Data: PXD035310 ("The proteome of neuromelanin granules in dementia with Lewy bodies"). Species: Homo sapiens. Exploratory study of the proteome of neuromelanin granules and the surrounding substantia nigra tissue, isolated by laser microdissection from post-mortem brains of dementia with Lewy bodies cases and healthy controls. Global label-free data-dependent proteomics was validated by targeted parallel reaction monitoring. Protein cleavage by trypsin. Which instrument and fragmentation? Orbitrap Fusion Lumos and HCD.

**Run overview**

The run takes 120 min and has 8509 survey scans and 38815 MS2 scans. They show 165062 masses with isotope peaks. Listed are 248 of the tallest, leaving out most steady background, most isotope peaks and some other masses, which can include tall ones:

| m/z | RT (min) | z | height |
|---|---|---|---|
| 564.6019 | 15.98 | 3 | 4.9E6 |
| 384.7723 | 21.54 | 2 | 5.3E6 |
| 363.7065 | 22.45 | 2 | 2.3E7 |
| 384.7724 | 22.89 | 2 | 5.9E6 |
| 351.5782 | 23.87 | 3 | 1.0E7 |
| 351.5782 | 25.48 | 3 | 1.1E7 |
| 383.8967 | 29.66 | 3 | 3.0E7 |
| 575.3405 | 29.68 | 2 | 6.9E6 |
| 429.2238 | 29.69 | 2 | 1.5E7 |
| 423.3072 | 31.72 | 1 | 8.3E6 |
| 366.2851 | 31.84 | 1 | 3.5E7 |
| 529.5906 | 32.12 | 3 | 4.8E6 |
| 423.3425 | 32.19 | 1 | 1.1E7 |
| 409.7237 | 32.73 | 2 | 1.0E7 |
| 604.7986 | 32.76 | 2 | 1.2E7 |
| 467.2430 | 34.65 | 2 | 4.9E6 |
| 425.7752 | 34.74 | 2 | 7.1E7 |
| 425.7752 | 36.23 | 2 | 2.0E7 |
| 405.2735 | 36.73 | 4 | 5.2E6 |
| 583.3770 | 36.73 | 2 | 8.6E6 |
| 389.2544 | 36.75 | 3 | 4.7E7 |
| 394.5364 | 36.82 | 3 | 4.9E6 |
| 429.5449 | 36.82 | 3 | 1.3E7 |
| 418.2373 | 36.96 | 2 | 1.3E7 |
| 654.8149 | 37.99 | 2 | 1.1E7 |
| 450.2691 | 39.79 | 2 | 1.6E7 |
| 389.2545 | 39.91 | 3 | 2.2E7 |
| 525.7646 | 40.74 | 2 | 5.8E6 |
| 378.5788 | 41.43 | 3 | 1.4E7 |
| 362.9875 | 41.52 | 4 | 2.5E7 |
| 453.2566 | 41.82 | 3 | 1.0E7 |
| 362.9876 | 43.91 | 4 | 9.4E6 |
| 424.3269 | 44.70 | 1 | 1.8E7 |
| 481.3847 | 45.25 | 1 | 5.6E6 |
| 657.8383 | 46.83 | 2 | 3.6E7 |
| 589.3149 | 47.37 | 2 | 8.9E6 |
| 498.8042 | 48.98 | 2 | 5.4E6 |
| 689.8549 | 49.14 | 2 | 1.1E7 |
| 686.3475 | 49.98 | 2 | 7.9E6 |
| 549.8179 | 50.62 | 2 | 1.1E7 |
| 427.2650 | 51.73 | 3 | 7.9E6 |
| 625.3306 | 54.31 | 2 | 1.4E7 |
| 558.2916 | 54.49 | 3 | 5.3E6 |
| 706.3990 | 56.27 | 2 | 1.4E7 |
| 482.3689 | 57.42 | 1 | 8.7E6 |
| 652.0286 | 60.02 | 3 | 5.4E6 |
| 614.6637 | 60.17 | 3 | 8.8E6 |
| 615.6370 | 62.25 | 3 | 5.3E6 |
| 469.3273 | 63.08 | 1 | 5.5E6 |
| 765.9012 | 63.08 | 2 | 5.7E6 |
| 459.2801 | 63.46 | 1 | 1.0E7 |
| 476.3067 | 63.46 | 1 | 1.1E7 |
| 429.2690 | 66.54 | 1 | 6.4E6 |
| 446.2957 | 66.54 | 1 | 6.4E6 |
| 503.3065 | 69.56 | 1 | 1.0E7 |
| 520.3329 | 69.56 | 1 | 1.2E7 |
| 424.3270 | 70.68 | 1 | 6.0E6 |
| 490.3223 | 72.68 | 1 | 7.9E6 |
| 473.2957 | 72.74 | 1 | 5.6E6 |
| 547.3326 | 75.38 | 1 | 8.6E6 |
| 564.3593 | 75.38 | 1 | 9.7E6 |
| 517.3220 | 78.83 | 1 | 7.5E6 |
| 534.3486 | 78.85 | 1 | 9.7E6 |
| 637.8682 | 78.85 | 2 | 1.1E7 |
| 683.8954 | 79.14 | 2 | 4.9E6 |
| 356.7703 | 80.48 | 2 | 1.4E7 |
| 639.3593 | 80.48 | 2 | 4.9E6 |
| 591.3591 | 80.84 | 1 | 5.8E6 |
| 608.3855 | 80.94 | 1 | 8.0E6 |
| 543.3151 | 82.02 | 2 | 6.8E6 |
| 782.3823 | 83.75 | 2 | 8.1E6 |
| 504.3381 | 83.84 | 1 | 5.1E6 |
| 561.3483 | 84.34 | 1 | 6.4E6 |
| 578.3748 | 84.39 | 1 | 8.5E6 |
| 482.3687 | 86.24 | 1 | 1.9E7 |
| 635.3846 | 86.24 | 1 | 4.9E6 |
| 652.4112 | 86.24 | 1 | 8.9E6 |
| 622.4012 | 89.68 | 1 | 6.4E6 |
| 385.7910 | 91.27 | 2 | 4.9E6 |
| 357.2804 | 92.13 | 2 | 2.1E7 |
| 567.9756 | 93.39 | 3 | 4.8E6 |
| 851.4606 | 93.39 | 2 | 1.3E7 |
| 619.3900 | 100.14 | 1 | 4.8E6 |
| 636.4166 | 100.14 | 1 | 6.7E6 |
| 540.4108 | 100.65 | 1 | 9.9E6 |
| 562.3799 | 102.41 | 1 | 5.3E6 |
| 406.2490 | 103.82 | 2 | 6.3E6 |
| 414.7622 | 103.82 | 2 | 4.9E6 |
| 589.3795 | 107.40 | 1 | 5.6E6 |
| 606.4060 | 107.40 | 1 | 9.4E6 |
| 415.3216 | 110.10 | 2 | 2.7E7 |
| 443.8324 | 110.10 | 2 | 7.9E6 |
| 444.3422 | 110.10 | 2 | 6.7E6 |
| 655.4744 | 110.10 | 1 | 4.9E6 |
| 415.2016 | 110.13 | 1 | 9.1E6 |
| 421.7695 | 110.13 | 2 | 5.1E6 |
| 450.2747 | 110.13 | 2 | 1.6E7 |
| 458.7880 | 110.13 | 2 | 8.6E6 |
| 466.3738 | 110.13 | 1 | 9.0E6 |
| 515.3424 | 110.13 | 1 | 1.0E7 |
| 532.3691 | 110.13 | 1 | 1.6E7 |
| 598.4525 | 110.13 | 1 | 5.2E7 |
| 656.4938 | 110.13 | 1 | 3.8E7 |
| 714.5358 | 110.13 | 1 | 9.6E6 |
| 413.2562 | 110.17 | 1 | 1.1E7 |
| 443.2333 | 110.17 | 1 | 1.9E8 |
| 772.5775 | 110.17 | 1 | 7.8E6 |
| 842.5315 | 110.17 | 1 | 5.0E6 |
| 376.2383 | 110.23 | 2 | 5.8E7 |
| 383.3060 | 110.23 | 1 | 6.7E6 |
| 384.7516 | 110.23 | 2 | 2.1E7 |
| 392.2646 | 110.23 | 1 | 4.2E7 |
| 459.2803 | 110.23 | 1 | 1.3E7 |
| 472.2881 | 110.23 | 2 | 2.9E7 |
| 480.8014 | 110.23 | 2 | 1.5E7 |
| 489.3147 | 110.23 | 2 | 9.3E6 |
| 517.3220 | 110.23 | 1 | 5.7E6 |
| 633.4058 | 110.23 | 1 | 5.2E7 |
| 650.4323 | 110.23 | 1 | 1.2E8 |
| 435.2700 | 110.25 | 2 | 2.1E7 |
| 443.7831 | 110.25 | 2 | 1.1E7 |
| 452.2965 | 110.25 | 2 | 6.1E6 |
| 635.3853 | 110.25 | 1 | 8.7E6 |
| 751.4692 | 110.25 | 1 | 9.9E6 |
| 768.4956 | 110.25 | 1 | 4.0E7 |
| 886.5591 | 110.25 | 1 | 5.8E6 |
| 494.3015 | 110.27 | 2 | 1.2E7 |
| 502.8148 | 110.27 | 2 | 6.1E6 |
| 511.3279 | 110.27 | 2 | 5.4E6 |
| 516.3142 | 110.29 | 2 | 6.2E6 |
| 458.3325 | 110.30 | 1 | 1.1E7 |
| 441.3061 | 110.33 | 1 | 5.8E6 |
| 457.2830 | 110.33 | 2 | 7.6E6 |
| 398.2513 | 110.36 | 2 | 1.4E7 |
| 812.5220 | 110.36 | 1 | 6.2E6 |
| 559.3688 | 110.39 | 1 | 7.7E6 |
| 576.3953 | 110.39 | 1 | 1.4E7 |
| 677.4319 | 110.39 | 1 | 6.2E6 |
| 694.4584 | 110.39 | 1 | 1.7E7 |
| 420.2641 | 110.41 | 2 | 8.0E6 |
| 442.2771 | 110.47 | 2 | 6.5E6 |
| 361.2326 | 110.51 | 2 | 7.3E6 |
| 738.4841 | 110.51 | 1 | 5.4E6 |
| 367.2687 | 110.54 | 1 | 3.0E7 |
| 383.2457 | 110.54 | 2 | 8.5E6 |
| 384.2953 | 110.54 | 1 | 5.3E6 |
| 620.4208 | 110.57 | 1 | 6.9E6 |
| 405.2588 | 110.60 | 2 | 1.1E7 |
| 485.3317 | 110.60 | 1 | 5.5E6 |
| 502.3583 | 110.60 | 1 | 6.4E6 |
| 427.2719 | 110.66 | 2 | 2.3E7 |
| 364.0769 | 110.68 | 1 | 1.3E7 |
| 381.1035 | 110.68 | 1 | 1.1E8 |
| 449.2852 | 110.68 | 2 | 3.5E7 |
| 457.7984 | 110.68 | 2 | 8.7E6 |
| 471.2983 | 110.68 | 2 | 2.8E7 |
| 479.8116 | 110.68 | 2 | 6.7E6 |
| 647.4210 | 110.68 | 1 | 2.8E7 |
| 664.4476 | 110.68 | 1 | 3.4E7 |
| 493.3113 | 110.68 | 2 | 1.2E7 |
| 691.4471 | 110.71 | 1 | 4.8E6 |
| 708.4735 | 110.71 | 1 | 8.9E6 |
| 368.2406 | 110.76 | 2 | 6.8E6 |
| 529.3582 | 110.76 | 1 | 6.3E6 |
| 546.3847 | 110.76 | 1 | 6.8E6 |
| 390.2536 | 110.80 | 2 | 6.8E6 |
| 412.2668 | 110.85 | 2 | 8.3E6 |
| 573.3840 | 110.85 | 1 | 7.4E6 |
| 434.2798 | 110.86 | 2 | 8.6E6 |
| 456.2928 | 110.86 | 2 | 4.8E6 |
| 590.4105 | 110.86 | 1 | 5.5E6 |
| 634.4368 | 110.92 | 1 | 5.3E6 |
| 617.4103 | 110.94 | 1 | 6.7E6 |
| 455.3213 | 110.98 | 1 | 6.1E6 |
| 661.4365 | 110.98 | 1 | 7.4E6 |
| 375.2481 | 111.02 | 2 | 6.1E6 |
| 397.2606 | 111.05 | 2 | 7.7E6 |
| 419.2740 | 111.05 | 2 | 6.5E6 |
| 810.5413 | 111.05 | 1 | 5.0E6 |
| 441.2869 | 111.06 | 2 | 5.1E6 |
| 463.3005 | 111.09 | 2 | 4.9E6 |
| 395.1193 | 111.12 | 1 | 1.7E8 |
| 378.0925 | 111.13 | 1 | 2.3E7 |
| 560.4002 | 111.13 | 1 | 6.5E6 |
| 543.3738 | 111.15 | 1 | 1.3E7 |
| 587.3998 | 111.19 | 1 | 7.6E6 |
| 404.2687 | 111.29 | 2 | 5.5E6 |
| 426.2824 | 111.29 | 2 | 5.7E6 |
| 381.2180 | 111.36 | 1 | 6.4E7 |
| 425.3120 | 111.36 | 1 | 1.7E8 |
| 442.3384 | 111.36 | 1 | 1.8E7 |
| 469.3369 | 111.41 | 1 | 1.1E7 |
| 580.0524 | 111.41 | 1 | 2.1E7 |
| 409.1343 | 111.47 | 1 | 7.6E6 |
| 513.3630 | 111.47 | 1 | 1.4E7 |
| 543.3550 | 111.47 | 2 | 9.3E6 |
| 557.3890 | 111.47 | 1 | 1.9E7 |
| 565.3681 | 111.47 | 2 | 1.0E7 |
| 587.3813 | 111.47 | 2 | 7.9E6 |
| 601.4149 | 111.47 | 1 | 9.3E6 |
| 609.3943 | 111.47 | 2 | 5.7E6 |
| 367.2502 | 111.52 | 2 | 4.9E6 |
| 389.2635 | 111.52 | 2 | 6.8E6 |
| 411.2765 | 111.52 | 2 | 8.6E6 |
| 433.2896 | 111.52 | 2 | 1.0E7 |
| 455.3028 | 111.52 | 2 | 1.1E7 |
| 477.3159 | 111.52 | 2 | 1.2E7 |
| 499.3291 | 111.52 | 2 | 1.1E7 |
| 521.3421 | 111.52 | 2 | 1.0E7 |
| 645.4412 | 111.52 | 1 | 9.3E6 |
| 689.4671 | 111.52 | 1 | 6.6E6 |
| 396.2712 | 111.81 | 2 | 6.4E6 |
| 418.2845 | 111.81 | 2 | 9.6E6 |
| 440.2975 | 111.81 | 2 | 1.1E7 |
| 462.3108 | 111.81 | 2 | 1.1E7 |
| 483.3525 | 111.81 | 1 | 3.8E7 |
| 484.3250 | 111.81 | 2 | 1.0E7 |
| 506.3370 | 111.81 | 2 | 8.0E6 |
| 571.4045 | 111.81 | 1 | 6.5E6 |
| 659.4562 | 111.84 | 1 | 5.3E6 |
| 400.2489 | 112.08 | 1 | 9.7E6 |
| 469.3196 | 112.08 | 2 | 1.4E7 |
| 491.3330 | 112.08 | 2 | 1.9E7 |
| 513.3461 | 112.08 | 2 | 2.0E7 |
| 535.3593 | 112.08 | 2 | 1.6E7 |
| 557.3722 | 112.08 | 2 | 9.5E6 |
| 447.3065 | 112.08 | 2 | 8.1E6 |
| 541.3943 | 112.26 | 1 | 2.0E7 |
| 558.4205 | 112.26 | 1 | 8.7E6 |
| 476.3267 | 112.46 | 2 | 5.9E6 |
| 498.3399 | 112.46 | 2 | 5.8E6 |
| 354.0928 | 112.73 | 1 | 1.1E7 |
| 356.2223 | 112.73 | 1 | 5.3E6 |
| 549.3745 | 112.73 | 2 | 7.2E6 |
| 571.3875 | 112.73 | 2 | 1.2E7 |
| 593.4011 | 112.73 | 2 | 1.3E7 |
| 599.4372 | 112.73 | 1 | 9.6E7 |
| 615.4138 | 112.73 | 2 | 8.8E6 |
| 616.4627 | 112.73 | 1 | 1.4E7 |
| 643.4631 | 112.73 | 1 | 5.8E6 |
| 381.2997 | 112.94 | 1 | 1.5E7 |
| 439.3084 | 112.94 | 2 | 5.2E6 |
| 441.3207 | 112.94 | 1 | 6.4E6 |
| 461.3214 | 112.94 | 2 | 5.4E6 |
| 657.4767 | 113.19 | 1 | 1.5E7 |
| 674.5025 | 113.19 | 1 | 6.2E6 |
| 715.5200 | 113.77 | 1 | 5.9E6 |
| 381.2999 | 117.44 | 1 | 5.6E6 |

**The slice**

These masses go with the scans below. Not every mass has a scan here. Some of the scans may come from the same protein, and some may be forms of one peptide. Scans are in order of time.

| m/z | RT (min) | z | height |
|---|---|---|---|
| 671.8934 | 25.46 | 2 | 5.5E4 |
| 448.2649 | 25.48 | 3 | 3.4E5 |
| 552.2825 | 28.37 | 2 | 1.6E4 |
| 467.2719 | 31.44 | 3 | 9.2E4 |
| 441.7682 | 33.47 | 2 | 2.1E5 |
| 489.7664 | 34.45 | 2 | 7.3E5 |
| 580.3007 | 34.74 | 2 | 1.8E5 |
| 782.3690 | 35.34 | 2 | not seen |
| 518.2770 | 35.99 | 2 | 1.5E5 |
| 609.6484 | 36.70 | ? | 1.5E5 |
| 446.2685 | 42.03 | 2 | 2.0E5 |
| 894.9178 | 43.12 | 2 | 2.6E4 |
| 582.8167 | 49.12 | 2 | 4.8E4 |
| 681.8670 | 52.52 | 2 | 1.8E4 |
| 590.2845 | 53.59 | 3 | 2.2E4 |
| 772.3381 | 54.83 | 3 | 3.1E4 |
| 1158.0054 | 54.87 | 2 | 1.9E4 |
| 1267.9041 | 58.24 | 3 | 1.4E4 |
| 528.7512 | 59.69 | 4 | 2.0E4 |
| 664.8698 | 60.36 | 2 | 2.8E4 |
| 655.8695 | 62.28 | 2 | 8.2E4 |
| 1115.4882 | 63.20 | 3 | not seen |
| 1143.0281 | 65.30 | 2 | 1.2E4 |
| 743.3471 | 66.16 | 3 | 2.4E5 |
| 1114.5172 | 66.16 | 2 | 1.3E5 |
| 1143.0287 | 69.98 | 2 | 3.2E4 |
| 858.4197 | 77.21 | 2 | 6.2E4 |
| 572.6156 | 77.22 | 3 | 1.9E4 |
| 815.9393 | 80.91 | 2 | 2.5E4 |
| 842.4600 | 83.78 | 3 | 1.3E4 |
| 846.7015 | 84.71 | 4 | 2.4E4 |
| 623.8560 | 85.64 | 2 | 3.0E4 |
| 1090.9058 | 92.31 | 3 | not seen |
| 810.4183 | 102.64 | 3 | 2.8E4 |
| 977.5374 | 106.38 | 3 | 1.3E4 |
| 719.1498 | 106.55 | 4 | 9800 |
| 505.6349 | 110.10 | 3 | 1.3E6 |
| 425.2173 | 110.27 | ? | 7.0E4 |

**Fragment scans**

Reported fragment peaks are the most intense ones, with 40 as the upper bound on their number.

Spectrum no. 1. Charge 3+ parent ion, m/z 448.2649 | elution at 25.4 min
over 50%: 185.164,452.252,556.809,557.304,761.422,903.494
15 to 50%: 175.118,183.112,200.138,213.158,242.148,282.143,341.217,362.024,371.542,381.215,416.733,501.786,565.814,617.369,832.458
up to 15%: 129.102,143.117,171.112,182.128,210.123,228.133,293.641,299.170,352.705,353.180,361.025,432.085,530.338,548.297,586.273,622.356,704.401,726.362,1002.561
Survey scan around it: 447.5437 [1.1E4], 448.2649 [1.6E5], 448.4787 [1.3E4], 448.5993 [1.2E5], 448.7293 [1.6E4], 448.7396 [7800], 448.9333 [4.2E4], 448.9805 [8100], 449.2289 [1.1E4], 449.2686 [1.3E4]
Likeliest peptide: VIQVAAGSSNLKR
Probability correct: 0.99
Protein: Aldehyde dehydrogenase, mitochondrial (ALDH2, P05091)
Fragment annotation: 143.117 int VA-CO, 171.112 int VA, 175.118 y1, 185.164 a2, 200.138 y3-NH3^2+, 213.158 b2, 228.133 int QV, 242.148 int IQ, 299.170 int QVA, 341.217 b3, 352.705 y6^2+, 381.215 y7^2+, 416.733 y8^2+, 452.252 y9^2+, 501.786 y10^2+, 530.338 y4, 556.809 y11-H2O^2+, 557.304 y11-NH3^2+, 565.814 y11^2+, 617.369 y5, 622.356 y12^2+, 704.401 y6, 761.422 y7, 832.458 y8, 903.494 y9, 1002.561 y10

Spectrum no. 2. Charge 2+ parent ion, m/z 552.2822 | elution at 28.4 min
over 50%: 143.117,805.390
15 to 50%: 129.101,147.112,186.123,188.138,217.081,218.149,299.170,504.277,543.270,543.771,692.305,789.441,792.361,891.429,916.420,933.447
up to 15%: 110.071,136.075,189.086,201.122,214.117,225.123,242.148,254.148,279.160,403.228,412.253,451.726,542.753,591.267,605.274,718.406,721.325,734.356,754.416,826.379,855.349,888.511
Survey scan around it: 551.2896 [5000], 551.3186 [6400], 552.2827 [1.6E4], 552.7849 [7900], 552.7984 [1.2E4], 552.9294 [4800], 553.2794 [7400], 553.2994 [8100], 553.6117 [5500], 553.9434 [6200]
Likeliest peptide: [Carbamidomethyl]-LQLSEEEAK
Probability correct: 0.90
Protein: Unconventional myosin-Va (MYO5A, Q9Y4I1)
Fragment annotation: 129.101 y1-H2O, 143.117 a1, 147.112 y1, 189.086 int SE-CO, 201.122 y2-NH3, 217.081 int SE, 218.149 y2, 242.148 int QL, 299.170 b2, 412.253 b3, 543.270 prec-H2O^2+, 543.771 prec-NH3^2+, 605.274 y5, 692.305 y6, 805.390 y7, 916.420 y8-NH3, 933.447 y8

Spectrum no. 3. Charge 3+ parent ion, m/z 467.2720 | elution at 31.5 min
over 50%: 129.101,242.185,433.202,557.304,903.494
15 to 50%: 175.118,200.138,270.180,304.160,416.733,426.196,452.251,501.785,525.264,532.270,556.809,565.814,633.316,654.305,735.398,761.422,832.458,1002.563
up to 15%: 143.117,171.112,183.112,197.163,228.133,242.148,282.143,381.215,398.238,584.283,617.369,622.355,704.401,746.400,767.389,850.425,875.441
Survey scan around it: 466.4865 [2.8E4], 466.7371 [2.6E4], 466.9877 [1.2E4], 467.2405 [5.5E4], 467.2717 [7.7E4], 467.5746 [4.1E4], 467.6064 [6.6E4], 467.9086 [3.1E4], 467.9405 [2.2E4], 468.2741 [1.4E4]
Against scan 1, the neutral mass is about 57.02 Da heavier. The peaks in common include that scan's y8, y8^2+, y9, y9^2+, y10, y10^2+, y11^2+ and y12^2+. Shifted by that mass: scan 1's b2 to 270.180, b3 to 398.238.
Likeliest peptide: [Carbamidomethyl]-VIQVAAGSSNLKR
Probability correct: 0.60
Protein: Aldehyde dehydrogenase, mitochondrial (ALDH2, P05091), if the peptide is right
Fragment annotation: 129.101 a1, 143.117 int VA-CO, 171.112 int VA, 175.118 y1, 200.138 y3-NH3^2+, 228.133 int QV, 242.148 int IQ, 242.185 a2, 270.180 b2, 381.215 y7^2+, 398.238 b3, 416.733 y8^2+, 452.251 y9^2+, 501.785 y10^2+, 556.809 y11-H2O^2+, 557.304 y11-NH3^2+, 565.814 y11^2+, 617.369 y5, 622.355 y12^2+, 704.401 y6, 761.422 y7, 832.458 y8, 903.494 y9, 1002.563 y10

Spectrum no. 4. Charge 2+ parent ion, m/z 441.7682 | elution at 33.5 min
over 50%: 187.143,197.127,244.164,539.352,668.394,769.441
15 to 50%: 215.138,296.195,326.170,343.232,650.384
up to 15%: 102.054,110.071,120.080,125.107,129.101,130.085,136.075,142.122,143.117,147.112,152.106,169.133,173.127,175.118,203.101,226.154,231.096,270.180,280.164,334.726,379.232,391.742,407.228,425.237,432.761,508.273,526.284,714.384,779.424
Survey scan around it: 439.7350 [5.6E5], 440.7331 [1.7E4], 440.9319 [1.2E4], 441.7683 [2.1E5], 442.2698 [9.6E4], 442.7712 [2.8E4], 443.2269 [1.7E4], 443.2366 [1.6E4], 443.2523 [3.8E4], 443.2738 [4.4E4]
Likeliest peptide: LTEPVVPK
Probability correct: 0.99
Protein: Lysosomal acid phosphatase (ACP2, P11117)
Fragment annotation: 102.054 immonium E, 129.101 y1-H2O, 130.085 y1-NH3, 147.112 y1, 187.143 a2, 197.127 b2-H2O, 203.101 int TE-CO, 215.138 b2, 226.154 y2-H2O, 231.096 int TE, 244.164 y2, 270.180 y5^2+, 296.195 int PVV, 326.170 b3-H2O, 343.232 y3, 425.237 int EPVV, 432.761 prec-H2O^2+, 539.352 y5, 650.384 y6-H2O, 668.394 y6, 769.441 y7

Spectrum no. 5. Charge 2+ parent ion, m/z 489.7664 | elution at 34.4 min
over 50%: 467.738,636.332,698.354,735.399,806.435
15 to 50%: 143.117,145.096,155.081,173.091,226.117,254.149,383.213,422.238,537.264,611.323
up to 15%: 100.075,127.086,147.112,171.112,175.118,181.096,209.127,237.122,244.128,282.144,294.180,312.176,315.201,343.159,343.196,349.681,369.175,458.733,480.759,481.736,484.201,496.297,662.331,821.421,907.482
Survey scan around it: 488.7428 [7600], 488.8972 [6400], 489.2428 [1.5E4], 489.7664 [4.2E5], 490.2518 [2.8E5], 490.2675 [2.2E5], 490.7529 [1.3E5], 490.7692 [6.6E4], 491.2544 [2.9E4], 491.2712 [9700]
Likeliest peptide: ATAVVDGAFK
Probability correct: 0.99
Protein: Peroxiredoxin-2 (PRDX2, P32119)
Fragment annotation: 143.117 int AV-CO, 145.096 a2, 147.112 y1, 155.081 b2-H2O, 171.112 int AV, 173.091 b2, 226.117 b3-H2O, 244.128 b3, 294.180 y2, 315.201 a4, 343.159 int VDGA, 343.196 b4, 422.238 y4, 480.759 prec-H2O^2+, 537.264 y5, 636.332 y6, 735.399 y7, 806.435 y8, 907.482 y9

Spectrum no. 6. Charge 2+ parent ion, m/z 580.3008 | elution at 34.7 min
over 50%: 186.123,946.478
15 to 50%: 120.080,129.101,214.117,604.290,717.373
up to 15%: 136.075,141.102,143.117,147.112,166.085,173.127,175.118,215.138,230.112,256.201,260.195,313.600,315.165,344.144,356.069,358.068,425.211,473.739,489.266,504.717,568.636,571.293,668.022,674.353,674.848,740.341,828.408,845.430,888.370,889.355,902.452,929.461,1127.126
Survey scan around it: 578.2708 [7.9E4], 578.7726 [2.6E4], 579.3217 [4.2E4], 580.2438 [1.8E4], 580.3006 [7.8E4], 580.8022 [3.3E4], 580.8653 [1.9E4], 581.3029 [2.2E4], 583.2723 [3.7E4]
Likeliest peptide: [Carbamidomethyl]-GVTQIDNDLK
Probability correct: 0.65
Protein: V-type proton ATPase subunit C 1 (ATP6V1C1, P21283), if the peptide is right
Fragment annotation: 129.101 y1-H2O, 147.112 y1, 186.123 a2, 214.117 b2, 230.112 int TQ, 260.195 y2, 315.165 b3, 425.211 b4-H2O, 473.739 y8^2+, 489.266 y4, 571.293 prec-H2O^2+, 604.290 y5, 717.373 y6, 828.408 y7-NH3, 845.430 y7, 929.461 y8-NH3, 946.478 y8

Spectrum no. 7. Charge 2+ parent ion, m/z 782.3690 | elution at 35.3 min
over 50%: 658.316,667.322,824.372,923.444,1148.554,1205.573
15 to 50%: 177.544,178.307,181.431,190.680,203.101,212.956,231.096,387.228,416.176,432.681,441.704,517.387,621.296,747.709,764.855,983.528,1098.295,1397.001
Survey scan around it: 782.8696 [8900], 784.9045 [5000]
Likeliest peptide: TEQGPQVD[Carbamidomethyl]ETQFK
Probability correct: 0.20
Other candidates: TEQGPQVDE[Carbamidomethyl]TQFK - 0.15
Positional isomers that this scan does not fully resolve.
Protein: Aldehyde dehydrogenase, mitochondrial (ALDH2, P05091), if the peptide is right
Fragment annotation for the leading candidate: 203.101 a2, 231.096 b2, 416.176 b4, 658.316 y11-H2O^2+, 667.322 y11^2+, 824.372 y6, 923.444 y7, 1148.554 y9, 1205.573 y10

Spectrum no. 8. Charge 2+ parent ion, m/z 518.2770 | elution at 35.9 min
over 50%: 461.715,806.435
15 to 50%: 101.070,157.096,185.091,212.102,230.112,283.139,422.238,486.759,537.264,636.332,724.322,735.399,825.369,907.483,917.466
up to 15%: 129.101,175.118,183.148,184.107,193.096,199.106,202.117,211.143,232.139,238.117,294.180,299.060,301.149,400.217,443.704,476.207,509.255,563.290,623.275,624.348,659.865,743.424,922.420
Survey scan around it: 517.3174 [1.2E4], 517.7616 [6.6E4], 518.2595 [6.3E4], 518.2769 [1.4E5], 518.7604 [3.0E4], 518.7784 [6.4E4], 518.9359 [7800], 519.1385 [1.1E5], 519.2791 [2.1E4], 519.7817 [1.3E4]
Compared with scan 5, this peptide measures about 57.02 Da heavier. The peaks in common include scan 5's y2, y4, y5, y6, y7, y8 and y9. Moved by the same mass: that scan's b2 to 230.112, b3 to 301.149, b4 to 400.217.
Likeliest peptide: [Carbamidomethyl]-ATAVVDGAFK
Probability correct: 0.80
Protein: Peroxiredoxin-2 (PRDX2, P32119), if the peptide is right
Fragment annotation: 101.070 a1, 129.101 y1-H2O, 202.117 a2, 212.102 b2-H2O, 230.112 b2, 283.139 b3-H2O, 294.180 y2, 301.149 b3, 400.217 b4, 422.238 y4, 537.264 y5, 636.332 y6, 735.399 y7, 806.435 y8, 907.483 y9

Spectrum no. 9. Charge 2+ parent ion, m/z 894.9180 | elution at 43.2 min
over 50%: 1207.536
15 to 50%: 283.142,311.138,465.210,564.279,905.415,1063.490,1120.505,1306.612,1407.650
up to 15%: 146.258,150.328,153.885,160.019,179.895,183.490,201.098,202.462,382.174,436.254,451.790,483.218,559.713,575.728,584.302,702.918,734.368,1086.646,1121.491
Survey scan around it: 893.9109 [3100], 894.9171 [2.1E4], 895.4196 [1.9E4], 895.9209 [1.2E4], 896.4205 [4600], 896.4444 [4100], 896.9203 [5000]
Likeliest peptide: YFATVSGSASEANVEEK
Probability correct: 0.90
Protein: Unconventional myosin-Va (MYO5A, Q9Y4I1)
Fragment annotation: 283.142 a2, 311.138 b2, 382.174 b3, 465.210 b4-H2O, 483.218 b4, 564.279 b5-H2O, 905.415 y8, 1063.490 y10, 1120.505 y11, 1207.536 y12, 1306.612 y13, 1407.650 y14

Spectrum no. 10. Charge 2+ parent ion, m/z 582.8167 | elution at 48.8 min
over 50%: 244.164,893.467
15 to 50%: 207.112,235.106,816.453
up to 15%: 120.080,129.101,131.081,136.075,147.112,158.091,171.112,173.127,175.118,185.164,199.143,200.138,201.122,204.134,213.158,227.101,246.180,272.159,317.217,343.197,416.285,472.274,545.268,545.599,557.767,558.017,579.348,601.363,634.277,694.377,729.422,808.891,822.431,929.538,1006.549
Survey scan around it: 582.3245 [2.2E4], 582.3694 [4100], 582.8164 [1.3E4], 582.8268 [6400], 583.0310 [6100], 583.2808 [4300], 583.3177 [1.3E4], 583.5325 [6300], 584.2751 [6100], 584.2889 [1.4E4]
Likeliest peptide: [Carbamidomethyl]-TIAQDYGVLK
Probability correct: 0.80
Protein: Peroxiredoxin-1 (PRDX1, Q06830), if the peptide is right
Fragment annotation: 129.101 y1-H2O, 131.081 a1, 136.075 immonium Y, 147.112 y1, 185.164 int VL-CO, 213.158 int VL, 244.164 a2, 272.159 b2, 343.197 b3, 416.285 y4, 579.348 y5, 694.377 y6, 822.431 y7, 893.467 y8, 1006.549 y9

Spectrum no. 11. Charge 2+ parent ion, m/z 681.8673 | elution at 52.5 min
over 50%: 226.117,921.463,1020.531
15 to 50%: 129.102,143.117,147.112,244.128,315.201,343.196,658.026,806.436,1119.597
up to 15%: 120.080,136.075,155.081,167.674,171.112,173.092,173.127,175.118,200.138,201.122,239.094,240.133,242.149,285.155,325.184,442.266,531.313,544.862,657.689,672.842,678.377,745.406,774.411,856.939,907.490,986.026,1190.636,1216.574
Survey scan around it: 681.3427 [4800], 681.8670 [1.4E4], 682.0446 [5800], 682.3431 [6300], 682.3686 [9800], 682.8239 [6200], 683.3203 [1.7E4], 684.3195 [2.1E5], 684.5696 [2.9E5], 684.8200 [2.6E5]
Compared with scan 5, the neutral mass is about 384.20 Da heavier. The peaks in common include that scan's b2, b3, b4 and y1. Moved by the same mass: that scan's y2 to 678.377 (y5 here), y4 to 806.436 (y7 here), y5 to 921.463 (y8 here), y6 to 1020.531 (y9 here), y7 to 1119.597 (y10 here).
Likeliest peptide: ATAVVDGAFK[Formyl]EVK
Probability correct: 0.90
Protein: Peroxiredoxin-2 (PRDX2, P32119)
Fragment annotation: 120.080 immonium F, 129.102 y1-H2O, 143.117 int AV-CO, 147.112 y1, 155.081 b2-H2O, 171.112 int AV, 173.092 b2, 226.117 b3-H2O, 244.128 b3, 315.201 a4, 325.184 b4-H2O, 343.196 b4, 442.266 b5, 531.313 y4, 678.377 y5, 806.436 y7, 921.463 y8, 1020.531 y9, 1119.597 y10, 1190.636 y11

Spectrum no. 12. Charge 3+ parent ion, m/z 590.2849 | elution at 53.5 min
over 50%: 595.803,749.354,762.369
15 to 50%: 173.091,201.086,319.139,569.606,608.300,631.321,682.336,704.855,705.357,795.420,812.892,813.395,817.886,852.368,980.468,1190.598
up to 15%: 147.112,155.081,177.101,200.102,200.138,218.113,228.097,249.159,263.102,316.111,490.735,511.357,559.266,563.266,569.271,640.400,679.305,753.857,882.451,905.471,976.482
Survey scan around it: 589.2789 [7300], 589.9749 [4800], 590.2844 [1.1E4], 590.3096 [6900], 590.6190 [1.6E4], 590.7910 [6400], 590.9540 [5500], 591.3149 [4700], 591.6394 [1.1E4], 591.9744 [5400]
Likeliest peptide: [Carbamidomethyl]-STDFAPIKEDFGQEK
Probability correct: 0.80
Protein: Microtubule-associated protein 1B (MAP1B, P46821), if the peptide is right
Fragment annotation: 147.112 y1, 218.113 a2, 228.097 b2-H2O, 263.102 int DF, 490.735 y8^2+, 595.803 y10^2+, 608.300 y5, 631.321 y11^2+, 704.855 y12^2+, 705.357 y12^2+ isotope, 753.857 y13-NH3^2+, 762.369 y13^2+, 812.892 y14^2+, 813.395 y14^2+ isotope, 852.368 y7, 980.468 y8, 1190.598 y10

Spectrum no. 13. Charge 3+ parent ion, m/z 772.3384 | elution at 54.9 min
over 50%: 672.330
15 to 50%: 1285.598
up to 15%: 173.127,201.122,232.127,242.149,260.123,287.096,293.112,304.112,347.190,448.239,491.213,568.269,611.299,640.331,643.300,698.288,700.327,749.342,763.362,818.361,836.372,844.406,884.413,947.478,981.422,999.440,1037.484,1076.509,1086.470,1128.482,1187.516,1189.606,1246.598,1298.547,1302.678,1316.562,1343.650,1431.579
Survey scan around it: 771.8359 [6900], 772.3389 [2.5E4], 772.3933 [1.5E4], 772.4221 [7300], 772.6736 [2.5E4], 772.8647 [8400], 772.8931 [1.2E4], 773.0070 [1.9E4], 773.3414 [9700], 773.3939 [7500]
Likeliest peptide: TPQASTYSYETSDLC[Carbamidomethyl]YTAEK
Probability correct: 0.99
Protein: Microtubule-associated protein 1B (MAP1B, P46821)
Fragment annotation: 260.123 int AST, 304.112 int TSD, 347.190 y3, 448.239 y4, 491.213 y8-H2O^2+, 568.269 b6-H2O, 611.299 y5, 749.342 b7, 818.361 b8-H2O, 836.372 b8, 884.413 y7, 981.422 b9-H2O, 999.440 b9, 1086.470 y9, 1128.482 b10, 1187.516 y10, 1298.547 b12-H2O, 1316.562 b12, 1431.579 b13

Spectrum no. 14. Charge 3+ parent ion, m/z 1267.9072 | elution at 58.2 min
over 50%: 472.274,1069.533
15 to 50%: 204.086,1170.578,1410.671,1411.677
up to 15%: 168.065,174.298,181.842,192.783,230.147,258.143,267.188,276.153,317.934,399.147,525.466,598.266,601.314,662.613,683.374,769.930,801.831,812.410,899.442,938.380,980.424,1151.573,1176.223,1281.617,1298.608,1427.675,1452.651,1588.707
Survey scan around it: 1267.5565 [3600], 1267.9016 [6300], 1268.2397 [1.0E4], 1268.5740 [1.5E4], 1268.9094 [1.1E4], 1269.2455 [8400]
Likeliest peptide: EVTKGPAESPDEGITTTEGEGEC[Carbamidomethyl]EQTPEELEPVEK
Probability correct: 0.90
Protein: Microtubule-associated protein 1B (MAP1B, P46821)
Fragment annotation: 230.147 int TK, 258.143 b5^2+, 276.153 y2, 399.147 int PDEG, 472.274 y4, 598.266 int PEELE, 601.314 y5, 683.374 b7, 812.410 b8, 899.442 b9, 980.424 y17^2+, 1069.533 y9, 1170.578 y10, 1281.617 y11-NH3, 1410.671 b14, 1411.677 b14 isotope, 1427.675 y12

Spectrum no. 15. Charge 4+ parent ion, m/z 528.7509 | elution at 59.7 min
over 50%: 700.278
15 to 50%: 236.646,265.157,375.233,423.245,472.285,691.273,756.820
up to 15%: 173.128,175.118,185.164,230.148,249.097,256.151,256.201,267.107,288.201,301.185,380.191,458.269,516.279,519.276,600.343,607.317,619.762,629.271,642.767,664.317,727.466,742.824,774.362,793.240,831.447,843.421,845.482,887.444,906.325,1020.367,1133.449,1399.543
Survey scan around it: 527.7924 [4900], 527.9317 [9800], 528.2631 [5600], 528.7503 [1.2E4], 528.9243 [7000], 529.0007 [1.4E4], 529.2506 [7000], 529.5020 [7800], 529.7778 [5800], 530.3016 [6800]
Likeliest peptide: DTTSSSSADSTIMDIQVPTR
Probability correct: 0.55
Protein: FXYD domain-containing ion transport regulator 5 (FXYD5, Q96DB9), if the peptide is right
Fragment annotation: 175.118 y1, 236.646 y4^2+, 472.285 y4, 600.343 y5, 1399.543 b14

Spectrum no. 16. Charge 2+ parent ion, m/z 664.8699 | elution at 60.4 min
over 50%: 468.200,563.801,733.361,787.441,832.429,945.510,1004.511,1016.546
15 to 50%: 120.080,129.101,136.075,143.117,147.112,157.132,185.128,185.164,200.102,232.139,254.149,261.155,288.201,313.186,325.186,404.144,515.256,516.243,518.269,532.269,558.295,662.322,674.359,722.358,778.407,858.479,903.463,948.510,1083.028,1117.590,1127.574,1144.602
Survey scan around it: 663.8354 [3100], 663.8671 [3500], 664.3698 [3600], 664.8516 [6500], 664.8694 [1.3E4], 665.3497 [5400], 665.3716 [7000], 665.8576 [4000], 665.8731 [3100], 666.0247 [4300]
Likeliest peptide: ALQASALK[Formyl]AWGGK
Probability correct: 0.90
Protein: Fructose-bisphosphate aldolase A (ALDOA, P04075)
Fragment annotation: 129.101 y1-H2O, 147.112 y1, 157.132 a2, 185.128 b2, 200.102 int QA, 261.155 y3, 313.186 b3, 518.269 y5, 563.801 y11-H2O^2+, 674.359 y6, 787.441 y7, 858.479 y8, 945.510 y9, 1016.546 y10, 1127.574 y11-NH3, 1144.602 y11

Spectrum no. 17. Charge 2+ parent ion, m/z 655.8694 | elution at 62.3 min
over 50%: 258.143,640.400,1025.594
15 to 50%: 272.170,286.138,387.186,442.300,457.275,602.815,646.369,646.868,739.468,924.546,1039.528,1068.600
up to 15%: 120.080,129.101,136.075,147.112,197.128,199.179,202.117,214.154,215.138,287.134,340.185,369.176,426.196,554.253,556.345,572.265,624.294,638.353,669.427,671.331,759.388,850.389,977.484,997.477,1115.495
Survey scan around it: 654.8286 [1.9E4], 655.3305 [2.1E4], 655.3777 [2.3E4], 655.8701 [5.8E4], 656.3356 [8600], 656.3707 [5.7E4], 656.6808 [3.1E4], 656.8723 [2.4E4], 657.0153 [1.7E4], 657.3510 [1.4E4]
Likeliest peptide: [Carbamidomethyl]-DLTGQVPTPVVK
Probability correct: 0.50
Other candidates: D[Carbamidomethyl]LTGQVPTPVVK - 0.15
Positional isomers that this scan does not fully resolve.
Protein: Microtubule-associated protein 1B (MAP1B, P46821), if the peptide is right
Fragment annotation for the leading candidate: 129.101 y1-H2O, 147.112 y1, 197.128 int VP, 215.138 int LT, 258.143 a2, 286.138 b2, 287.134 int TGQ, 369.176 b3-H2O, 387.186 b3, 426.196 b4-H2O, 442.300 y4, 554.253 b5-H2O, 572.265 b5, 640.400 y6, 671.331 b6, 739.468 y7, 924.546 y9, 1025.594 y10

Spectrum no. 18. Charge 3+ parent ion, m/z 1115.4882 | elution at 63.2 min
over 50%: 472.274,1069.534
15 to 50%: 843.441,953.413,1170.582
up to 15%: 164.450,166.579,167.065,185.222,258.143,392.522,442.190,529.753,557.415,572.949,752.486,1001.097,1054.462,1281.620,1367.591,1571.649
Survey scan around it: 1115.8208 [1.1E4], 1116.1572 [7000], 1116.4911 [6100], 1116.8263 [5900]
Compared with scan 14, the neutral mass is about 457.26 Da lighter. The peaks in common include scan 14's y4, y9 and y10. Moved by the same mass: scan 14's b9 to 442.190 (b5 here), b14 to 953.413 (b10 here).
Likeliest peptide: GPAESPDEGITTTEGEGEC[Carbamidomethyl]EQTPEELEPVEK
Probability correct: 0.90
Protein: Microtubule-associated protein 1B (MAP1B, P46821)
Fragment annotation: 258.143 y2-H2O, 442.190 b5, 472.274 y4, 843.441 y7, 953.413 b10, 1054.462 b11, 1069.534 y9, 1170.582 y10, 1281.620 y11-NH3, 1367.591 b14-H2O, 1571.649 b16

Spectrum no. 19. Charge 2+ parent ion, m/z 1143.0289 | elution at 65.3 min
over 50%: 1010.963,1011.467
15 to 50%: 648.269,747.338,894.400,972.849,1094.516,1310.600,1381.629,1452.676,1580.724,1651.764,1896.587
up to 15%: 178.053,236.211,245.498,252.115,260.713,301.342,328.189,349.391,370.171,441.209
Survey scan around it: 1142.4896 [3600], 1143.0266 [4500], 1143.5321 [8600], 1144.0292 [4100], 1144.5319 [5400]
Likeliest peptide: YTPSGQAGAAASESLFVSNH[Carbamidomethyl]AY
Probability correct: 0.35
Protein: Fructose-bisphosphate aldolase A (ALDOA, P04075), if the peptide is right
Fragment annotation: 370.171 int PSGQ, 441.209 int PSGQA, 648.269 y5, 747.338 y6, 894.400 y7, 1010.963 y20^2+, 1011.467 y20^2+ isotope, 1094.516 y9, 1310.600 y11, 1381.629 y12, 1452.676 y13, 1580.724 y15, 1651.764 y16

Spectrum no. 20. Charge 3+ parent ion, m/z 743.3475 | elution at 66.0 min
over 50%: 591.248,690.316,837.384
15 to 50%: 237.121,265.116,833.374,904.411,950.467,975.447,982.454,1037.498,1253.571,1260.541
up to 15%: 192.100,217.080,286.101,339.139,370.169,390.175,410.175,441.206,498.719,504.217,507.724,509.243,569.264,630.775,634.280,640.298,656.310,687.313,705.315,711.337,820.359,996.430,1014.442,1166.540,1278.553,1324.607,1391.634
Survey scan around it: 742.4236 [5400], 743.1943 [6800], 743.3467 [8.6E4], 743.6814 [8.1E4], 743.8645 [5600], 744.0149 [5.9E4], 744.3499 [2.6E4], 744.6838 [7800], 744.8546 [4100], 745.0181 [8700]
Likeliest peptide: YTPSGQAGAAASESLFVSNHAY
Probability correct: 0.99
Protein: Fructose-bisphosphate aldolase A (ALDOA, P04075)
Fragment annotation: 217.080 int SE, 237.121 a2, 265.116 b2, 339.139 int SNH, 370.169 int PSGQ, 390.175 y3, 410.175 int SNHA, 441.206 int PSGQA, 504.217 y4, 591.248 y5, 634.280 b6, 690.316 y6, 705.315 b7, 820.359 y7-NH3, 833.374 b9, 837.384 y7, 904.411 b10, 950.467 y8, 975.447 b11, 982.454 y20^2+, 1037.498 y9, 1166.540 y10, 1253.571 y11, 1260.541 b14-H2O, 1278.553 b14, 1324.607 y12, 1391.634 b15

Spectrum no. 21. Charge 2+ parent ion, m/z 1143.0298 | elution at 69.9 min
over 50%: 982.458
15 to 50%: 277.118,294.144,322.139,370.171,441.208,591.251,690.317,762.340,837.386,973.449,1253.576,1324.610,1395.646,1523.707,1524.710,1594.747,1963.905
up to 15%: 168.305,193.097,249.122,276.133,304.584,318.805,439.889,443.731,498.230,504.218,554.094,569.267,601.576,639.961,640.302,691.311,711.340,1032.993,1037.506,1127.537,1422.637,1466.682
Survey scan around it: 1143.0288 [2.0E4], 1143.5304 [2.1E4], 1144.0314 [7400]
Against scan 20, this peptide measures about 57.02 Da heavier. Shared peaks include that scan's y4, y5, y6, y7, y9, y11, y12 and y20^2+. Moved by the same mass: that scan's b2 to 322.139, b7 to 762.340.
Likeliest peptide: [Carbamidomethyl]-YTPSGQAGAAASESLFVSNHAY
Probability correct: 0.70
Protein: Fructose-bisphosphate aldolase A (ALDOA, P04075), if the peptide is right
Fragment annotation: 193.097 a1, 294.144 a2, 322.139 b2, 370.171 int PSGQ, 441.208 int PSGQA, 498.230 int PSGQAG, 504.218 y4, 591.251 y5, 690.317 y6, 762.340 b7, 837.386 y7, 973.449 y20-H2O^2+, 982.458 y20^2+, 1037.506 y9, 1253.576 y11, 1324.610 y12, 1395.646 y13, 1466.682 y14, 1523.707 y15, 1524.710 y15 isotope, 1594.747 y16, 1963.905 y20

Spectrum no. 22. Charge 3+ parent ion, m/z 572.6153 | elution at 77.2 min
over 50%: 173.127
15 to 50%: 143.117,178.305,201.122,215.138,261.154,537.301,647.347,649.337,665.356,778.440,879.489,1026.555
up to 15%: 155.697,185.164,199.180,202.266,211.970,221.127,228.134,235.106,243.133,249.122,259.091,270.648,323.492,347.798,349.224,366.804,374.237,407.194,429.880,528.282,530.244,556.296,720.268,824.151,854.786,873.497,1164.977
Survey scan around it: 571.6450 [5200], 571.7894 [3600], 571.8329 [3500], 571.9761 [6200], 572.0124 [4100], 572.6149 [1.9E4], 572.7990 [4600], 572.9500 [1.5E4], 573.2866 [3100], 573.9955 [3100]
Likeliest peptide: SIEEAC[Carbamidomethyl]FTLQYLNK
Probability correct: 0.99
Protein: Microtubule-associated protein 1B (MAP1B, P46821)
Fragment annotation: 173.127 a2, 201.122 b2, 215.138 int TL, 221.127 int FT-CO, 228.134 int LN, 243.133 int IE, 249.122 int FT, 259.091 int EE, 261.154 y2, 374.237 y3, 530.244 b5, 537.301 y4, 665.356 y5, 778.440 y6, 879.489 y7, 1026.555 y8

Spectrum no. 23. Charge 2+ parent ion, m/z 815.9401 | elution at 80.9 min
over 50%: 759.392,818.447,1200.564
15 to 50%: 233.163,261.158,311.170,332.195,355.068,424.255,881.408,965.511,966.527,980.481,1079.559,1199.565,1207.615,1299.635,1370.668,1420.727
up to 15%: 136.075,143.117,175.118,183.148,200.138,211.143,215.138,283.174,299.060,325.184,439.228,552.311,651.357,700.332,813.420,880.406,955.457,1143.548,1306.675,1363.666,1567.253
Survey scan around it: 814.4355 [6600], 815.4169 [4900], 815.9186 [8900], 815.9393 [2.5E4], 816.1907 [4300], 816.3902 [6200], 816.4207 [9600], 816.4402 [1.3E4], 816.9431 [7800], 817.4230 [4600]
Likeliest peptide: LPGGVQNFPQFSALR
Probability correct: 0.99
Protein: E3 ubiquitin-protein ligase HUWE1 (HUWE1, Q7Z6Z7)
Fragment annotation: 175.118 y1, 183.148 a2, 211.143 b2, 311.170 int PGGV, 325.184 b4, 424.255 b5, 439.228 int PGGVQ, 552.311 b6, 759.392 y14^2+, 813.420 b8, 818.447 y7, 965.511 y8, 1079.559 y9, 1207.615 y10, 1306.675 y11, 1420.727 y13

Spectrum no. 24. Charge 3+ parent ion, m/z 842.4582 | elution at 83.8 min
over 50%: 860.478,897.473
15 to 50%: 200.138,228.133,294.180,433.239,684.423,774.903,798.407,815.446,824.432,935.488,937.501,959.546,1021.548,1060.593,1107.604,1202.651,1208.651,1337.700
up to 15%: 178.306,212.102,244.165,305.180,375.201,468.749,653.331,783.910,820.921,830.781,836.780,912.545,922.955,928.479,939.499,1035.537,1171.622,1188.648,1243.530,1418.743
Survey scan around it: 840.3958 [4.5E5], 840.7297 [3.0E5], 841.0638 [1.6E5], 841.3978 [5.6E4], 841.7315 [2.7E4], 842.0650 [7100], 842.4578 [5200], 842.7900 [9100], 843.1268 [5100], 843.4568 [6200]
Likeliest peptide: [Carbamidomethyl]-VALRGEDVPLTEQTVSQVLQSAK
Probability correct: 0.55
Protein: Coatomer subunit zeta-1 (COPZ1, P61923), if the peptide is right
Fragment annotation: 200.138 a2, 228.133 b2, 305.180 y3, 433.239 y4, 774.903 b14-H2O^2+, 783.910 b14^2+, 798.407 b7, 824.432 b15-H2O^2+, 836.780 prec-NH3^3+, 860.478 y8, 897.473 b8, 959.546 y9, 1060.593 y10, 1107.604 b10, 1171.622 y11-NH3, 1188.648 y11, 1208.651 b11, 1337.700 b12, 1418.743 y13

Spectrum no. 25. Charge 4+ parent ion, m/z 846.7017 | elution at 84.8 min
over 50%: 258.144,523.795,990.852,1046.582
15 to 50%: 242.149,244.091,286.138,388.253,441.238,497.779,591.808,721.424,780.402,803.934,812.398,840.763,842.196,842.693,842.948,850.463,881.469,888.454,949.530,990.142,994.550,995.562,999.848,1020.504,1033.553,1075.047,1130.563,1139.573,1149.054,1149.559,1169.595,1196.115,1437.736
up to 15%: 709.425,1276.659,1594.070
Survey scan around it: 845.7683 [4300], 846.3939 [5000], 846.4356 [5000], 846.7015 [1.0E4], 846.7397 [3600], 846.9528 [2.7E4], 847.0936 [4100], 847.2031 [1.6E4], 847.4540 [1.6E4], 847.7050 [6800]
Likeliest peptide: [Carbamidomethyl]-DIKPQLELIEDEEKLKETEPVEAYVIQK
Probability correct: 0.25
Other candidates: D[Carbamidomethyl]IKPQLELIEDEEKLKETEPVEAYVIQK - 0.05
Positional isomers that this scan does not fully resolve.
Protein: Microtubule-associated protein 1B (MAP1B, P46821), if the peptide is right
Fragment annotation for the leading candidate: 242.149 int QL, 258.144 a2, 286.138 b2, 388.253 y3, 441.238 b7^2+, 497.779 b8^2+, 523.795 y9^2+, 721.424 y6, 842.196 prec-H2O^4+, 850.463 y7, 881.469 b7, 888.454 b22^3+, 949.530 y8, 990.852 y25^3+, 994.550 b8, 995.562 b8 isotope, 1033.553 y26^3+, 1046.582 y9, 1130.563 y19-NH3^2+, 1169.595 b19^2+

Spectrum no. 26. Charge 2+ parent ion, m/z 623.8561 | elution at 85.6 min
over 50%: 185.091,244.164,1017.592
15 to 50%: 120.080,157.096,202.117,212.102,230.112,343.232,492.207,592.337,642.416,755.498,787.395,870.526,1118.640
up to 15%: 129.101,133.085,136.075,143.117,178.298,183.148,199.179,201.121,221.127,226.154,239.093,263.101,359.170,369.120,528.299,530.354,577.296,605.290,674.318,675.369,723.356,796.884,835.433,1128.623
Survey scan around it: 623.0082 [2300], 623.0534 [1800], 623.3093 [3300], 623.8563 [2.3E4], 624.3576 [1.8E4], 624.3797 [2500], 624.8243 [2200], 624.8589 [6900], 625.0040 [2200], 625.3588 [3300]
Likeliest peptide: [Carbamidomethyl]-ATFDISLVVPK
Probability correct: 0.85
Protein: Puromycin-sensitive aminopeptidase (NPEPPS, P55786) (or a close relative)
Fragment annotation: 120.080 immonium F, 129.101 y1-H2O, 201.121 int IS, 202.117 a2, 212.102 b2-H2O, 226.154 y2-H2O, 230.112 b2, 244.164 y2, 263.101 int FD, 343.232 y3, 359.170 b3-H2O, 492.207 b4, 577.296 a5, 605.290 b5, 642.416 y6, 674.318 b6-H2O, 755.498 y7, 787.395 b7-H2O, 870.526 y8, 1017.592 y9, 1118.640 y10

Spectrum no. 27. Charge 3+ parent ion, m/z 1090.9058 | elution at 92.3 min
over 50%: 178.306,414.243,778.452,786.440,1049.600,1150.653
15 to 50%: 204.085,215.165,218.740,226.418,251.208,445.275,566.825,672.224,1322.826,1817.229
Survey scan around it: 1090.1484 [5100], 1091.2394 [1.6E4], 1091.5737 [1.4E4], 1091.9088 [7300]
Likeliest peptide: [Carbamidomethyl]-RTVPPAVTGITFLSGGQSEEEASINLNAINK
Probability correct: 0.40
Protein: Fructose-bisphosphate aldolase A (ALDOA, P04075), if the peptide is right
Fragment annotation: 414.243 b3, 445.275 y4, 566.825 b11-H2O^2+, 778.452 b7, 786.440 y7, 1049.600 b10, 1150.653 b11

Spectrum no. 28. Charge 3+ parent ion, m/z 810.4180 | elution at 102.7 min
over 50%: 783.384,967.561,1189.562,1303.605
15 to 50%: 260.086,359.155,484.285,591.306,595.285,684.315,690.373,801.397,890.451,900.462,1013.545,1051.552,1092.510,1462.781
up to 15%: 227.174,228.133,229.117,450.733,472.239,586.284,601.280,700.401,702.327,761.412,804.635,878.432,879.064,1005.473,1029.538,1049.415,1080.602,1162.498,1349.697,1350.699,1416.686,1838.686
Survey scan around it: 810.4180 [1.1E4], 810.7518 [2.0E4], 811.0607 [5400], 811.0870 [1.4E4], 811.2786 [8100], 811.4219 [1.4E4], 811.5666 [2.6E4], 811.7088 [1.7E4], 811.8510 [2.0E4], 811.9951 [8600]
Likeliest peptide: [Carbamidomethyl]-SDVLETVVLINPSDEAVSTEVR
Probability correct: 0.65
Other candidates: SD[Carbamidomethyl]VLETVVLINPSDEAVSTEVR - 0.10
Positional isomers that this scan does not fully resolve.
Protein: Microtubule-associated protein 1B (MAP1B, P46821), if the peptide is right
Fragment annotation for the leading candidate: 227.174 int LI, 228.133 int IN, 229.117 int EV, 260.086 b2, 359.155 b3, 472.239 b4, 586.284 y11-H2O^2+, 591.306 y5, 595.285 y11^2+, 601.280 b5, 684.315 b6-H2O, 690.373 y6, 702.327 b6, 761.412 y7, 783.384 b7-H2O, 801.397 b7, 890.451 y8, 900.462 b8, 1005.473 y9, 1013.545 b9, 1092.510 y10, 1189.562 y11, 1303.605 y12, 1416.686 y13

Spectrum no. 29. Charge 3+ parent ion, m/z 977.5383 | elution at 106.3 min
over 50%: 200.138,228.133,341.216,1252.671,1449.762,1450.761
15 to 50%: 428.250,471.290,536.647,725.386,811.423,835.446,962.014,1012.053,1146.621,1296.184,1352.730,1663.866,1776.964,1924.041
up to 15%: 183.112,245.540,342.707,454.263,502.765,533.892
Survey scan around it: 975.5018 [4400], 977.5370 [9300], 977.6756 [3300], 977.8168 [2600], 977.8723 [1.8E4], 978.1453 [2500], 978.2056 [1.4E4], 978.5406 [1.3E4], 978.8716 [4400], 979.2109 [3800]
Likeliest peptide: NLISPDLGVVFLNVPENLK[Carbamidomethyl]NPEPNIK
Probability correct: 0.20
Other candidates: NLISPDLGVVFLNVPE[Carbamidomethyl]NLKNPEPNIK - 0.15
Positional isomers that this scan does not fully resolve.
Protein: Microtubule-associated protein 1B (MAP1B, P46821), if the peptide is right
Fragment annotation for the leading candidate: 200.138 a2, 228.133 b2, 341.216 b3, 428.250 b4, 454.263 y4-NH3, 471.290 y4, 725.386 y12^2+, 811.423 y7, 962.014 y16^2+, 1449.762 y12, 1450.761 y12 isotope

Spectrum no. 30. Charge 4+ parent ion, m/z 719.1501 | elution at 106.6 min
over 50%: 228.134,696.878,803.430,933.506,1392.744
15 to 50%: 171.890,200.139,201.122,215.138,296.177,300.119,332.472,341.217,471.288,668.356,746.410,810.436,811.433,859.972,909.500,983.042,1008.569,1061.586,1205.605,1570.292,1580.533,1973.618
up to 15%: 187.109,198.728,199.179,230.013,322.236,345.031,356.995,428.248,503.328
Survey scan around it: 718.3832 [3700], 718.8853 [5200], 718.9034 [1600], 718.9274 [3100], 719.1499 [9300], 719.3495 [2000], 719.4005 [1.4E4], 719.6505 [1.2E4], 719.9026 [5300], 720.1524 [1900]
Likeliest peptide: NLISPDLGVVFLNVPENLKNPEPNIK
Probability correct: 0.90
Protein: Microtubule-associated protein 1B (MAP1B, P46821)
Fragment annotation: 200.139 a2, 201.122 int IS, 228.134 b2, 300.119 int SPD, 341.217 b3, 428.248 b4, 471.288 y4, 696.878 y12^2+, 746.410 y13^2+, 803.430 y14^2+, 810.436 b8, 811.433 y7, 859.972 y15^2+, 909.500 b9, 933.506 y16^2+, 983.042 y17^2+, 1008.569 b10, 1392.744 y12

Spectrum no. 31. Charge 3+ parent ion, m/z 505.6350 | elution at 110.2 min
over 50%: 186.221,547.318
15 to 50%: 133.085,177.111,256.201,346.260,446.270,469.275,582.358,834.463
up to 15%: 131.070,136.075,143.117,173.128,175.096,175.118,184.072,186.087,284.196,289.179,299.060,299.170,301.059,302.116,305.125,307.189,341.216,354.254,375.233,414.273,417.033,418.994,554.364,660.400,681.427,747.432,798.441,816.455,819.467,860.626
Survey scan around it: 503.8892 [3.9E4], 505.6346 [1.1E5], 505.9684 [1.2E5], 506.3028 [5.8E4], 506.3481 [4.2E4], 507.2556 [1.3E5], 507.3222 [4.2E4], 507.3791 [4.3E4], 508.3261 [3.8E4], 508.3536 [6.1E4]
Likeliest peptide: IGGINSLLSKQAVSK
Probability correct: 0.60
Protein: Cilia- and flagella-associated protein 70 (CFAP70, Q5T0N1), if the peptide is right
Fragment annotation: 143.117 a2, 341.216 b4, 547.318 b11-H2O^2+, 660.400 y6, 747.432 y7

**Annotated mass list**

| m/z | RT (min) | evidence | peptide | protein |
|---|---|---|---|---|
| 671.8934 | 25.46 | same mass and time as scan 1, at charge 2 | VIQVAAGSSNLKR | ALDH2 |
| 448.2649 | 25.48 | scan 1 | VIQVAAGSSNLKR | ALDH2 |
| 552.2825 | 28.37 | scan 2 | [Carbamidomethyl]-LQLSEEEAK | MYO5A |
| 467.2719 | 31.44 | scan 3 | [Carbamidomethyl]-VIQVAAGSSNLKR (uncertain) | ALDH2, if the peptide is right |
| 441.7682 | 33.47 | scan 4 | LTEPVVPK | ACP2 |
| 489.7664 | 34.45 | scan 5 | ATAVVDGAFK | PRDX2 |
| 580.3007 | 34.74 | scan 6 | [Carbamidomethyl]-GVTQIDNDLK (uncertain) | ATP6V1C1, if the peptide is right |
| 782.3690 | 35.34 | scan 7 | TEQGPQVD[Carbamidomethyl]ETQFK (only a guess) | ALDH2, if the peptide is right |
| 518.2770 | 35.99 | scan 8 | [Carbamidomethyl]-ATAVVDGAFK (uncertain) | PRDX2, if the peptide is right |
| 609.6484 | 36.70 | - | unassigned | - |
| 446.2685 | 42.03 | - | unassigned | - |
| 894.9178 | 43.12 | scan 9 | YFATVSGSASEANVEEK | MYO5A |
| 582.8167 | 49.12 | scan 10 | [Carbamidomethyl]-TIAQDYGVLK (uncertain) | PRDX1, if the peptide is right |
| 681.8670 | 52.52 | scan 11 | ATAVVDGAFK[Formyl]EVK | PRDX2 |
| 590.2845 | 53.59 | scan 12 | [Carbamidomethyl]-STDFAPIKEDFGQEK (uncertain) | MAP1B, if the peptide is right |
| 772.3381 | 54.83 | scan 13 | TPQASTYSYETSDLC[Carbamidomethyl]YTAEK | MAP1B |
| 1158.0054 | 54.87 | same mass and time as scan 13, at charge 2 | TPQASTYSYETSDLC[Carbamidomethyl]YTAEK | MAP1B |
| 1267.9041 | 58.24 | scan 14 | EVTKGPAESPDEGITTTEGEGEC[Carbamidomethyl]EQTPEELEPVEK | MAP1B |
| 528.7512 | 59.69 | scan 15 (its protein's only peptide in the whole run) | DTTSSSSADSTIMDIQVPTR (uncertain) | FXYD5, if the peptide is right (rests on one peptide) |
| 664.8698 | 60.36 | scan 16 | ALQASALK[Formyl]AWGGK | ALDOA |
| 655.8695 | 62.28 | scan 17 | [Carbamidomethyl]-DLTGQVPTPVVK (uncertain) | MAP1B, if the peptide is right |
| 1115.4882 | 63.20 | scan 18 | GPAESPDEGITTTEGEGEC[Carbamidomethyl]EQTPEELEPVEK | MAP1B |
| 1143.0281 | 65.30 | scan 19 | YTPSGQAGAAASESLFVSNH[Carbamidomethyl]AY (only a guess) | ALDOA, if the peptide is right |
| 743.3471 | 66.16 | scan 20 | YTPSGQAGAAASESLFVSNHAY | ALDOA |
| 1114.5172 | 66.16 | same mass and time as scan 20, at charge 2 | YTPSGQAGAAASESLFVSNHAY | ALDOA |
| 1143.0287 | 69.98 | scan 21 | [Carbamidomethyl]-YTPSGQAGAAASESLFVSNHAY (uncertain) | ALDOA, if the peptide is right |
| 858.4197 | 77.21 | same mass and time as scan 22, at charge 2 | SIEEAC[Carbamidomethyl]FTLQYLNK | MAP1B |
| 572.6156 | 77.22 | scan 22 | SIEEAC[Carbamidomethyl]FTLQYLNK | MAP1B |
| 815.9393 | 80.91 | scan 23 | LPGGVQNFPQFSALR | HUWE1 |
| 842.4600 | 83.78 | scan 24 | [Carbamidomethyl]-VALRGEDVPLTEQTVSQVLQSAK (uncertain) | COPZ1, if the peptide is right |
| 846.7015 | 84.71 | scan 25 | [Carbamidomethyl]-DIKPQLELIEDEEKLKETEPVEAYVIQK (only a guess) | MAP1B, if the peptide is right |
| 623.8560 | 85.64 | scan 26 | [Carbamidomethyl]-ATFDISLVVPK | NPEPPS (or a close relative) |
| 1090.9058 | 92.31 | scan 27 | [Carbamidomethyl]-RTVPPAVTGITFLSGGQSEEEASINLNAINK (only a guess) | ALDOA, if the peptide is right |
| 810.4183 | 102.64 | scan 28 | [Carbamidomethyl]-SDVLETVVLINPSDEAVSTEVR (uncertain) | MAP1B, if the peptide is right |
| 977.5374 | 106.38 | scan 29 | NLISPDLGVVFLNVPENLK[Carbamidomethyl]NPEPNIK (only a guess) | MAP1B, if the peptide is right |
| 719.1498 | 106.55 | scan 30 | NLISPDLGVVFLNVPENLKNPEPNIK | MAP1B |
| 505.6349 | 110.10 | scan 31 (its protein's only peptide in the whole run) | IGGINSLLSKQAVSK (uncertain) | CFAP70, if the peptide is right (rests on one peptide) |
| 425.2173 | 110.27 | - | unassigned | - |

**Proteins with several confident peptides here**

- Scans 2 and 9: 2 peptides of Unconventional myosin-Va (MYO5A, Q9Y4I1). These scans cover residues 179-195 and 971-979 of its 1855 residues.
- Scans 5 and 11: 2 peptides of Peroxiredoxin-2 (PRDX2, P32119). These scans cover residues 17-29 of its 198 residues. Scan 8 may belong here too.
- Scans 13, 14, 18, 22 and 30: 5 peptides of Microtubule-associated protein 1B (MAP1B, P46821). These scans cover residues 348-373, 377-390, 883-917 and 2051-2070 of its 2468 residues. Scans 12, 17, 25, 28 and 29 may belong here too.
- Scans 16 and 20: 2 peptides of Fructose-bisphosphate aldolase A (ALDOA, P04075). These scans cover residues 305-317 and 343-364 of its 364 residues. Scans 19, 21 and 27 may belong here too.